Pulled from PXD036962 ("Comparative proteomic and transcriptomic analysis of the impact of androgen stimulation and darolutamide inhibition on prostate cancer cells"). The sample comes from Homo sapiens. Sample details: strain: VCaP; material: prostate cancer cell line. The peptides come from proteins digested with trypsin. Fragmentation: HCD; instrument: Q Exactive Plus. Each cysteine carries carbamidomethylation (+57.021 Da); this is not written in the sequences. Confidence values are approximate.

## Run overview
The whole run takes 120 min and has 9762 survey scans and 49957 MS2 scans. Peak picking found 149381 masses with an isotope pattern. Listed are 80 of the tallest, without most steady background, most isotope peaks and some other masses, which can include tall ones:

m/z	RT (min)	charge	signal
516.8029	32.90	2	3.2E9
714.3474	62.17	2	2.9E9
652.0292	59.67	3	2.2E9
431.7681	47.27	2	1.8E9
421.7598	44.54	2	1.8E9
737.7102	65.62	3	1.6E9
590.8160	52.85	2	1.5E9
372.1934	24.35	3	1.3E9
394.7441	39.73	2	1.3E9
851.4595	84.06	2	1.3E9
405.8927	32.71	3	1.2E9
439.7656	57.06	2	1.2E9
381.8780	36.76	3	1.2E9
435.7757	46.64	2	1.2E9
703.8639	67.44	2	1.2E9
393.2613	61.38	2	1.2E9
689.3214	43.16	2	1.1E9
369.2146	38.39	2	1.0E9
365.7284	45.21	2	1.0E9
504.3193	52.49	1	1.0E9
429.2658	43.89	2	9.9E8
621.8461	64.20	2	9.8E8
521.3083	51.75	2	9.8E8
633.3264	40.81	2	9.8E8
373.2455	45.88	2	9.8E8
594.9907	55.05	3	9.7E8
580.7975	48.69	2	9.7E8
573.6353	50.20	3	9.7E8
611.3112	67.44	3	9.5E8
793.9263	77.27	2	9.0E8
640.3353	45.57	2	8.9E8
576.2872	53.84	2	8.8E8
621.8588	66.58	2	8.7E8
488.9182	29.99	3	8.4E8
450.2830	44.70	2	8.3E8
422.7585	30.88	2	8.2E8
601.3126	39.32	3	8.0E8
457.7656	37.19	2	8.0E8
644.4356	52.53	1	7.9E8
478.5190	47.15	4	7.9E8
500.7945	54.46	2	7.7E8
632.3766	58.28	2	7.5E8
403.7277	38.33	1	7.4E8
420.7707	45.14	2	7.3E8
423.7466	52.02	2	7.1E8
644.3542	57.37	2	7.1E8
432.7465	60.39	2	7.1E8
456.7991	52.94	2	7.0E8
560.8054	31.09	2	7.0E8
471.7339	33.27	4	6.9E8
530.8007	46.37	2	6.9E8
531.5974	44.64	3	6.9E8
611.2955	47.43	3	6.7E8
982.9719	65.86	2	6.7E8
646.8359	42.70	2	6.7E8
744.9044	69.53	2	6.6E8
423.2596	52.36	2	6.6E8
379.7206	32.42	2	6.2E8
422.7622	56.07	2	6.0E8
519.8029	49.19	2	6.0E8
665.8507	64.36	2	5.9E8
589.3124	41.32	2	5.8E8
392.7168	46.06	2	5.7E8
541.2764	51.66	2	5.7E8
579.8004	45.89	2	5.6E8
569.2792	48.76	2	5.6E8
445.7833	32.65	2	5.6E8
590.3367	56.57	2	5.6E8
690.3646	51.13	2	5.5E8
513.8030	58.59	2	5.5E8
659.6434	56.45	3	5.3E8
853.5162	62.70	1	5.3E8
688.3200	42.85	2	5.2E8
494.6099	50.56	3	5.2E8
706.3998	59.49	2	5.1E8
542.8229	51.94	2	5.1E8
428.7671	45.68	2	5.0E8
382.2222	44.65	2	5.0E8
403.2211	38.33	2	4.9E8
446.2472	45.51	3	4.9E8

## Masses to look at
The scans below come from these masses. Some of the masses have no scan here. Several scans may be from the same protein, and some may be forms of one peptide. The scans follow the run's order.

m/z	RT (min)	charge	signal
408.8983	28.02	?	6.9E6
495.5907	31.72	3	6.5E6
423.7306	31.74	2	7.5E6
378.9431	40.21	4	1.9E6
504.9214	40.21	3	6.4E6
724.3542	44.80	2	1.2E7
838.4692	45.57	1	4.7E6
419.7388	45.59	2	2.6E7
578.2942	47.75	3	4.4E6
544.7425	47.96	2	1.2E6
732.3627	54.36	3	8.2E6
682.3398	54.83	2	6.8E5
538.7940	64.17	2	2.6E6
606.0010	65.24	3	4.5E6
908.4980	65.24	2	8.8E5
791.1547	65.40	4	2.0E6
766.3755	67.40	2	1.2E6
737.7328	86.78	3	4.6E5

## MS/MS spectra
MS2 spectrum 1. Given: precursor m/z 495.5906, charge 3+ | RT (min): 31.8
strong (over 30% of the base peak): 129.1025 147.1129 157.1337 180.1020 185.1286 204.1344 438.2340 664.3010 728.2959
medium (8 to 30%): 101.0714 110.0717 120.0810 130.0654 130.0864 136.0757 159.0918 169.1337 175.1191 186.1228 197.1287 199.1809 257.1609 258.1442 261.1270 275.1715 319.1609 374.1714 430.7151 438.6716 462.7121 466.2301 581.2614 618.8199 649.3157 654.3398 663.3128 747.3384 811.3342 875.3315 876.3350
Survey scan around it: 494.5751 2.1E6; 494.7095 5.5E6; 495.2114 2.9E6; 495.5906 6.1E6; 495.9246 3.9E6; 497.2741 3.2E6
Sequence: LAANSDHLM[Oxidation]QIQK
Reliability: fairly confident, 90%
What each peak is: 147.11 is y1 | 275.17 is y2 | 185.13 is b2 | 129.10 is y1-H2O | 130.09 is y1-NH3 | 257.16 is y2-H2O | 258.14 is y2-NH3 | 157.13 is a2 | 101.07 is imm(Q) | 110.07 is imm(H)
Looks chimeric with: LM[Oxidation]M[Oxidation]DFDGK (2+), giving 204.13 is y2 | 261.13 is b2 | 319.16 is y3 | 466.23 is y4 | 728.30 is y6 | 875.33 is y7

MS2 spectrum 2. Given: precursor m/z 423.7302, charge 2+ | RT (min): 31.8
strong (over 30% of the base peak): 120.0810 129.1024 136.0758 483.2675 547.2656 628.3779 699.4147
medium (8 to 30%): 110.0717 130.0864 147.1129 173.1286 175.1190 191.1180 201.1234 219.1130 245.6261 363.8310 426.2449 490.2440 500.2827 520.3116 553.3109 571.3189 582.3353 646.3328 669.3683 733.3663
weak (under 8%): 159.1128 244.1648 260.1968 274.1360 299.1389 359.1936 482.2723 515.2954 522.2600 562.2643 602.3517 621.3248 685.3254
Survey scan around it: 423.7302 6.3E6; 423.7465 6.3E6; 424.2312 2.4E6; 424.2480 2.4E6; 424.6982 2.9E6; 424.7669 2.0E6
Sequence: LSVGPM[Oxidation]AR
Reliability: confident, 99%
What each peak is: 175.12 is y1 | 490.24 is y4 | 245.63 is y4++ | 547.27 is y5 | 274.14 is y5++ | 646.33 is y6 | 733.37 is y7 | 201.12 is b2 | 426.24 is y4-CH4SO | 483.27 is y5-CH4SO | 582.34 is y6-CH4SO | 669.37 is y7-CH4SO | 173.13 is a2
Looks chimeric with: FAIRPDK (2+), giving 147.11 is y1 | 219.11 is b2 | 359.19 is y3 | 515.30 is y4 | 628.38 is y5 | 699.41 is y6

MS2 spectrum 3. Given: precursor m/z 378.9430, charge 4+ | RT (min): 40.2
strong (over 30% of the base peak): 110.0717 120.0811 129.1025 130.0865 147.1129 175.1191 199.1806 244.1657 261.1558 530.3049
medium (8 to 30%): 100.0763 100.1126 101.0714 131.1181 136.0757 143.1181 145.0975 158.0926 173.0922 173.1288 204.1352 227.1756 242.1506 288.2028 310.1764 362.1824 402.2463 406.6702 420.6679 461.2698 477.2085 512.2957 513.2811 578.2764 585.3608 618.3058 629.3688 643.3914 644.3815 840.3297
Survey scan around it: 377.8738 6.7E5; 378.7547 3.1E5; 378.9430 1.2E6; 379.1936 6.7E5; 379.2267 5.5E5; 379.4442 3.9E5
Sequence: FTHDDSHLVSLGGK
Reliability: fairly confident, 90%
What each peak is: 147.11 is y1 | 204.14 is y2 | 261.16 is y3 | 461.27 is y5 | 840.33 is b7 | 420.67 is b7++ | 477.21 is b8++ | 129.10 is y1-H2O | 130.09 is y1-NH3 | 110.07 is imm(H) | 120.08 is imm(F)

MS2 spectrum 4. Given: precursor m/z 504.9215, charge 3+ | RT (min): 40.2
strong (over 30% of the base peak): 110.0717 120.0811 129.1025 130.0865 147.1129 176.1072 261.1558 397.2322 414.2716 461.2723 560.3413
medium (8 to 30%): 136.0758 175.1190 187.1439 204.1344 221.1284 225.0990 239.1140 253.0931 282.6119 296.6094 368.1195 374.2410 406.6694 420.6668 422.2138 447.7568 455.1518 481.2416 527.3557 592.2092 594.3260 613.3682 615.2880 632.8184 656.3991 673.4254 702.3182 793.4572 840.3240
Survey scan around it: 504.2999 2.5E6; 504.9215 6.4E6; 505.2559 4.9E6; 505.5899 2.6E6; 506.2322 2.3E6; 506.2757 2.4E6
Same neutral mass as scan 3, in a different charge state and at about the same time. Recurring here: that scan's b7, b7++, y1, y2, y3 and y5.
Sequence: FTHDDSHLVSLGGK
Reliability: confident, 99%
What each peak is: 147.11 is y1 | 204.13 is y2 | 261.16 is y3 | 374.24 is y4 | 461.27 is y5 | 560.34 is y6 | 673.43 is y7 | 632.82 is y12++ | 422.21 is y12+++ | 840.32 is b7 | 420.67 is b7++ | 129.10 is y1-H2O | 130.09 is y1-NH3 | 656.40 is y7-NH3 | 793.46 is y8-NH3 | 397.23 is y8-NH3++ | 221.13 is a2 | 225.10 is int SH | 239.11 is int TH | 253.09 is int HD | 368.12 is int HDD | 455.15 is int HDDS | 110.07 is imm(H) | 120.08 is imm(F)

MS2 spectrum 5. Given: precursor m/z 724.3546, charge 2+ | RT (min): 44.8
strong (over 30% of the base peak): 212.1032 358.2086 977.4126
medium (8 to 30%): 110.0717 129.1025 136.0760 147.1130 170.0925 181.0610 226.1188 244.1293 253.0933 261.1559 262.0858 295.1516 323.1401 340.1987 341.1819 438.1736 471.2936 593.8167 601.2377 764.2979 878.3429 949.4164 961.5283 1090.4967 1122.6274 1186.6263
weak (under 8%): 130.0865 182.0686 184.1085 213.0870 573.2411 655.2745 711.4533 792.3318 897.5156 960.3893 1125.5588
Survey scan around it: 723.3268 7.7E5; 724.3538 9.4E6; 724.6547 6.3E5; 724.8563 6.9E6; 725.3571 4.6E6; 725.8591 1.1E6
Sequence: GGAHDYYNVLPNK
Reliability: confident, 99%
What each peak is: 147.11 is y1 | 261.16 is y2 | 358.21 is y3 | 471.29 is y4 | 1125.56 is y9 | 438.17 is b5 | 601.24 is b6 | 764.30 is b7 | 878.34 is b8 | 977.41 is b9 | 1090.50 is b10 | 129.10 is y1-H2O | 130.09 is y1-NH3 | 244.13 is y2-NH3 | 340.20 is y3-H2O | 341.18 is y3-NH3 | 960.39 is b9-NH3 | 573.24 is a6 | 949.42 is a9 | 184.11 is int PN-CO | 212.10 is int PN | 253.09 is int HD | 110.07 is imm(H) | 136.08 is imm(Y)

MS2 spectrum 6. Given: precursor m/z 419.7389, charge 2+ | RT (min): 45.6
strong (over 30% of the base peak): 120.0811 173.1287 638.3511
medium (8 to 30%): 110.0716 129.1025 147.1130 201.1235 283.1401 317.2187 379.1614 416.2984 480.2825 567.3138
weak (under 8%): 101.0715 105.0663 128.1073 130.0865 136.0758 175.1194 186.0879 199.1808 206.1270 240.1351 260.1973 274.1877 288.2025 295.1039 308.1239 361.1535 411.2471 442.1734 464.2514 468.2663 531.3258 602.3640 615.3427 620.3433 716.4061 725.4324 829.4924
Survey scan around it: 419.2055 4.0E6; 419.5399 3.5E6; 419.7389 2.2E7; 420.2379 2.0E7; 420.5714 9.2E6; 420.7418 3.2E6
Sequence: SLASYGLK
Reliability: confident, 99%
What each peak is: 147.11 is y1 | 260.20 is y2 | 317.22 is y3 | 480.28 is y4 | 567.31 is y5 | 638.35 is y6 | 201.12 is b2 | 129.10 is y1-H2O | 130.09 is y1-NH3 | 620.34 is y6-H2O | 173.13 is a2 | 308.12 is int SYG | 379.16 is int ASYG | 136.08 is imm(Y)
Looks chimeric with: FPGQLNADLRK (3+), giving 416.30 is y3 | 531.33 is y4 | 602.36 is y5 | 716.41 is y6 | 829.49 is y7

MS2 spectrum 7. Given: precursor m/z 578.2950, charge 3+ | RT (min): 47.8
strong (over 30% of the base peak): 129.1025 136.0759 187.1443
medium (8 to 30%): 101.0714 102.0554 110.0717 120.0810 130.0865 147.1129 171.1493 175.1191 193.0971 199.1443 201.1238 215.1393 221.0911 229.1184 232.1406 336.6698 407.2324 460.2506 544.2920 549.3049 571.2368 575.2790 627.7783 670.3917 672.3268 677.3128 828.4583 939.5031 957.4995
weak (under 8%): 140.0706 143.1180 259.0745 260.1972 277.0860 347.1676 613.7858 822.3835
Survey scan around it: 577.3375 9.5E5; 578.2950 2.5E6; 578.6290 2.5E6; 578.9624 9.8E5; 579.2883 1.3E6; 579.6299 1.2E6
Sequence: TIVEM[Oxidation]ENSGLVHM[Oxidation]LK
Reliability: fairly confident, 90%
What each peak is: 147.11 is y1 | 260.20 is y2 | 407.23 is y3 | 544.29 is y4 | 215.14 is b2 | 129.10 is y1-H2O | 130.09 is y1-NH3 | 187.14 is a2 | 102.06 is imm(E) | 110.07 is imm(H)

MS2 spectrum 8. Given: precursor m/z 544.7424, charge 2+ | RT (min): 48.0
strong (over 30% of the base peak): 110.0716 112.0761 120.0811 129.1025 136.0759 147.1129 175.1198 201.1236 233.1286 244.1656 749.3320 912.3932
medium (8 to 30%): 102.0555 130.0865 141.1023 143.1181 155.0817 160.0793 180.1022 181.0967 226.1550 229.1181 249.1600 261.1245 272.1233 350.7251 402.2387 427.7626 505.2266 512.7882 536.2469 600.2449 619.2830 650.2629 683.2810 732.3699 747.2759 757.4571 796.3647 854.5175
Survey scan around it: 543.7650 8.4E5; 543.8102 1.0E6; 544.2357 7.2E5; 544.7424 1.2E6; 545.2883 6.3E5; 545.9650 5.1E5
Sequence: DILM[Oxidation]YM[Oxidation]DR
Reliability: confident, 99%
What each peak is: 175.12 is y1 | 600.24 is y4 | 747.28 is y5 | 229.12 is b2 | 536.25 is y4-CH4SO | 683.28 is y5-CH4SO | 796.36 is y6-CH4SO | 201.12 is a2 | 136.08 is imm(Y)

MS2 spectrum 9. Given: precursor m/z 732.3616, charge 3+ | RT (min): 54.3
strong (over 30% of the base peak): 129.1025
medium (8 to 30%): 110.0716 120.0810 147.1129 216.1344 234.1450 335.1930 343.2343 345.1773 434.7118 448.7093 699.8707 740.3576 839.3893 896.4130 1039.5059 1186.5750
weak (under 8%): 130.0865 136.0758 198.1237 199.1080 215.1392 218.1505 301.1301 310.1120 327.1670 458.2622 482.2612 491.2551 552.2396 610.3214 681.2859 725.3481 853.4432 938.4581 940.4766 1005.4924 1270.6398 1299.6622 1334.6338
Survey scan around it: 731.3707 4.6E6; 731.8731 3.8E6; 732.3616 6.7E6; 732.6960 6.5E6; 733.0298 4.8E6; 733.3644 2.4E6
Sequence: SKEIEN[Deamidated]GHIFTVNDQFTSK
Reliability: fairly confident, 90%
What each peak is: 147.11 is y1 | 234.15 is y2 | 335.19 is y3 | 482.26 is y4 | 610.32 is y5 | 725.35 is y6 | 839.39 is y7 | 938.46 is y8 | 1039.51 is y9 | 1186.58 is y10 | 1299.66 is y11 | 216.13 is b2 | 345.18 is b3 | 458.26 is b4 | 896.41 is b8 | 448.71 is b8++ | 129.10 is y1-H2O | 130.09 is y1-NH3 | 198.12 is b2-H2O | 199.11 is b2-NH3 | 327.17 is b3-H2O | 310.11 is int N[Deamidated]GH | 110.07 is imm(H) | 120.08 is imm(F)

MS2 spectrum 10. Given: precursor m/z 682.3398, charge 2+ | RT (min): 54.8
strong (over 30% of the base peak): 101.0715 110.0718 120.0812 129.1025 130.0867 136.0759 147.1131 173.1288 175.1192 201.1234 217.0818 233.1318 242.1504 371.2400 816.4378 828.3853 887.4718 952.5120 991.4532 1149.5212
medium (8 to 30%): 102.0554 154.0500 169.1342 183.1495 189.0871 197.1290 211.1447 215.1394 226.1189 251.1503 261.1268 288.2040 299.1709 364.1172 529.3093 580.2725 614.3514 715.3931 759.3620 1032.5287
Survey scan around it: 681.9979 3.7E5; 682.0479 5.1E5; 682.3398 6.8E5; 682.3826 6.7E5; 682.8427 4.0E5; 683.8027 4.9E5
Sequence: SEM[Oxidation]IATWSPAVR
Reliability: confident, 98%
What each peak is: 175.12 is y1 | 529.31 is y5 | 715.39 is y6 | 816.44 is y7 | 887.47 is y8 | 217.08 is b2 | 364.12 is b3 | 189.09 is a2 | 102.06 is imm(E)

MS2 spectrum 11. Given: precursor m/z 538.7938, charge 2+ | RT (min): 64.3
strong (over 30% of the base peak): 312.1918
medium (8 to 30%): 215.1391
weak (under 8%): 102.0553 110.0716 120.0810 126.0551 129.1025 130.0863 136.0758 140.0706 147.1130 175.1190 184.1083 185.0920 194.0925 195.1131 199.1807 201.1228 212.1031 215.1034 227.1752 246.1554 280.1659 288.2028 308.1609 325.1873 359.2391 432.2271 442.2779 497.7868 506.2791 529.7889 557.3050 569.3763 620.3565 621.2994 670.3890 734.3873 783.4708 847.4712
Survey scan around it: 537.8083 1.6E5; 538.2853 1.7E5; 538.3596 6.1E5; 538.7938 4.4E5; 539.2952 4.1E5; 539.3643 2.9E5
Sequence: QTLLDM[Oxidation]IAR
Reliability: fairly confident, 90%
What each peak is: 175.12 is y1 | 246.16 is y2 | 359.24 is y3 | 506.28 is y4 | 621.30 is y5 | 734.39 is y6 | 847.47 is y7 | 442.28 is y4-CH4SO | 557.31 is y5-CH4SO | 670.39 is y6-CH4SO | 783.47 is y7-CH4SO | 212.10 is b2-H2O | 325.19 is b3-H2O | 529.79 is parent-H2O++

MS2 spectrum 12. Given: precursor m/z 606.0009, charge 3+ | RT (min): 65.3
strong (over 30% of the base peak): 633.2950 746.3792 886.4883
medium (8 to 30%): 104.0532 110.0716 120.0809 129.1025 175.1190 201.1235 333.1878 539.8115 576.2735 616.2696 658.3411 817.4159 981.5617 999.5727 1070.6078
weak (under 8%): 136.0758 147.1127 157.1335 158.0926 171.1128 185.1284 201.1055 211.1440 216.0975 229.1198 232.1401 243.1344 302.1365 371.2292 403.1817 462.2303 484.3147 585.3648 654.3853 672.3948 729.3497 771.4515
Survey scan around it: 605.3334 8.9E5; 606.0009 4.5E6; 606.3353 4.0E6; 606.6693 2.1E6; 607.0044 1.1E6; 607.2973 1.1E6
Sequence: KIEITSVDLALGNETGR
Reliability: confident, 99%
What each peak is: 175.12 is y1 | 232.14 is y2 | 333.19 is y3 | 462.23 is y4 | 576.27 is y5 | 633.30 is y6 | 746.38 is y7 | 817.42 is y8 | 371.23 is b3 | 484.31 is b4 | 585.36 is b5 | 672.39 is b6 | 886.49 is b8 | 999.57 is b9 | 1070.61 is b10 | 158.09 is y1-NH3 | 616.27 is y6-NH3 | 729.35 is y7-NH3 | 654.39 is b6-H2O | 981.56 is b9-H2O | 157.13 is int LA-CO | 171.11 is int LG | 185.13 is int LA | 201.12 is int DL-CO | 229.12 is int DL | 243.13 is int IE | 302.14 is int SVD | 403.18 is int TSVD

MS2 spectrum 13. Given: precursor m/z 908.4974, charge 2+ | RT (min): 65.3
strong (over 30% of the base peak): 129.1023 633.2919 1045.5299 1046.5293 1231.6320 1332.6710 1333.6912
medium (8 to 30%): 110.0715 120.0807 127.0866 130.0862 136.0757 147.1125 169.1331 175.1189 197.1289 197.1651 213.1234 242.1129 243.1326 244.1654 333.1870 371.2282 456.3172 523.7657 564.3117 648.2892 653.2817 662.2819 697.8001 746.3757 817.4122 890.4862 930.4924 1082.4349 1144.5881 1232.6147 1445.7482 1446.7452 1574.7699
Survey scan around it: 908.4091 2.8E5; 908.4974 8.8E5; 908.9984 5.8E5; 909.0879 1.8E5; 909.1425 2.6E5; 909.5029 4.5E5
Same neutral mass as scan 12, in a different charge state and at about the same time. The peaks in common include scan 12's b3, y1, y3, y6, y7 and y8.
Sequence: KIEITSVDLALGNETGR
Reliability: confident, 99%
What each peak is: 175.12 is y1 | 333.19 is y3 | 633.29 is y6 | 746.38 is y7 | 817.41 is y8 | 930.49 is y9 | 1045.53 is y10 | 1144.59 is y11 | 1231.63 is y12 | 1332.67 is y13 | 1445.75 is y14 | 371.23 is b3 | 1446.75 is y14 isotope

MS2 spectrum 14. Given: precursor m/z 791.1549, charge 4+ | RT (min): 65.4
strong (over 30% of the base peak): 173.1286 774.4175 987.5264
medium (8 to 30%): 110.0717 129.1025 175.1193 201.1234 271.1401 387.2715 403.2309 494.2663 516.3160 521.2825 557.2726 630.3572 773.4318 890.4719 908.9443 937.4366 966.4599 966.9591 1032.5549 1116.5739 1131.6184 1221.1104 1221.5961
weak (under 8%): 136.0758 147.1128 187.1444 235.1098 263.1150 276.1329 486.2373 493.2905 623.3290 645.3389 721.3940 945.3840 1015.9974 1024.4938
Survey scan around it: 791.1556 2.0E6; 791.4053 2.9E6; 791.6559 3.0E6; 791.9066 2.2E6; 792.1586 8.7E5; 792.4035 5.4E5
Sequence: none found

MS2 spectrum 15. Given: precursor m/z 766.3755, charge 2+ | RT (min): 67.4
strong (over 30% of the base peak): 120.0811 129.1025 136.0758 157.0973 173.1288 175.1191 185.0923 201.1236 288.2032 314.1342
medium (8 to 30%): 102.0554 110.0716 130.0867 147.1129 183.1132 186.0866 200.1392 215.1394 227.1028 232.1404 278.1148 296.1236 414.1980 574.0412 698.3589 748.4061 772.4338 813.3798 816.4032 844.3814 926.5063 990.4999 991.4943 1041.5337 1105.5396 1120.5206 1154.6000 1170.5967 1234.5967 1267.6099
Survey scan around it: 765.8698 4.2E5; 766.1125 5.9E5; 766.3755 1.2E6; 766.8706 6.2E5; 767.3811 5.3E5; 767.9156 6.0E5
Sequence: SPELDAM[Oxidation]AALNDIR
Reliability: confident, 99%
What each peak is: 175.12 is y1 | 288.20 is y2 | 772.43 is y7 | 990.50 is y9 | 1105.54 is y10 | 185.09 is b2 | 314.13 is b3 | 926.51 is y9-CH4SO | 1041.53 is y10-CH4SO | 296.12 is b3-H2O | 157.10 is a2 | 414.20 is int ALND | 102.06 is imm(E)

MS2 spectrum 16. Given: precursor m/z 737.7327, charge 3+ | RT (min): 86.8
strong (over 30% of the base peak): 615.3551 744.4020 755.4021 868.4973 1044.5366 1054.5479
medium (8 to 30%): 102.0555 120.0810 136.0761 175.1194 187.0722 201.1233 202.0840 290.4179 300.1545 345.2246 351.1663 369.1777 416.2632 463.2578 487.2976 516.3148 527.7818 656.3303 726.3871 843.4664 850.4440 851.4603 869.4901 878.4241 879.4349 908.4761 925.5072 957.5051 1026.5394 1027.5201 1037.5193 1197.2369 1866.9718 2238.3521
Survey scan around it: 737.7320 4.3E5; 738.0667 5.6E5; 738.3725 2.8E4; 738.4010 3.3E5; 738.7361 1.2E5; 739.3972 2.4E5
Sequence: QLREEVLGELSNVEQAAGLR
Reliability: confident, 99%
What each peak is: 175.12 is y1 | 345.22 is y3 | 416.26 is y4 | 487.30 is y5 | 615.36 is y6 | 744.40 is y7 | 843.47 is y8 | 957.51 is y9 | 1044.54 is y10 | 656.33 is b5 | 755.40 is b6 | 868.50 is b7 | 925.51 is b8 | 463.26 is b8++ | 1054.55 is b9 | 527.78 is b9++ | 1866.97 is b17 | 726.39 is y7-H2O | 1026.54 is y10-H2O | 1027.52 is y10-NH3 | 851.46 is b7-NH3 | 908.48 is b8-NH3 | 1037.52 is b9-NH3 | 187.07 is int GE | 201.12 is int LS | 202.08 is int SN | 300.15 is int LGE | 102.06 is imm(E)

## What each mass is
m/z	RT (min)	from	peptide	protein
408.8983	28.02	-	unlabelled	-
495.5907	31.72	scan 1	LAANSDHLM[Oxidation]QIQK	INTS13
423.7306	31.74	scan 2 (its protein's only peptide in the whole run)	LSVGPM[Oxidation]AR	FAAH (rests on one peptide)
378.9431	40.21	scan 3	FTHDDSHLVSLGGK	EML3
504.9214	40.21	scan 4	FTHDDSHLVSLGGK	EML3
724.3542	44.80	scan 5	GGAHDYYNVLPNK	PM20D2
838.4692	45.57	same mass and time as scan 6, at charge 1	SLASYGLK	DDI2
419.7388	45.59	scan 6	SLASYGLK	DDI2
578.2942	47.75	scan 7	TIVEM[Oxidation]ENSGLVHM[Oxidation]LK	CUL3
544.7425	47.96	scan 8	DILM[Oxidation]YM[Oxidation]DR	CUL3
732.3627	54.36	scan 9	SKEIEN[Deamidated]GHIFTVNDQFTSK	CUL3
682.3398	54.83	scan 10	SEM[Oxidation]IATWSPAVR	PAXIP1
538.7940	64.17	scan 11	QTLLDM[Oxidation]IAR	CUL3
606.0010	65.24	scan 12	KIEITSVDLALGNETGR	TRAPPC11
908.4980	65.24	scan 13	KIEITSVDLALGNETGR	TRAPPC11
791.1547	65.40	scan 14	unlabelled	-
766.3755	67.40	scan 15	SPELDAM[Oxidation]AALNDIR	CHN1
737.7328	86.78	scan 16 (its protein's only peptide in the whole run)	QLREEVLGELSNVEQAAGLR	TWNK (rests on one peptide)

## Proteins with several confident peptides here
- Scans 7, 8, 9 and 11: 4 peptides of Cullin-3 (CUL3, Q13618). These scans cover residues 121-128, 163-171, 275-289 and 650-668 of its 768 residues.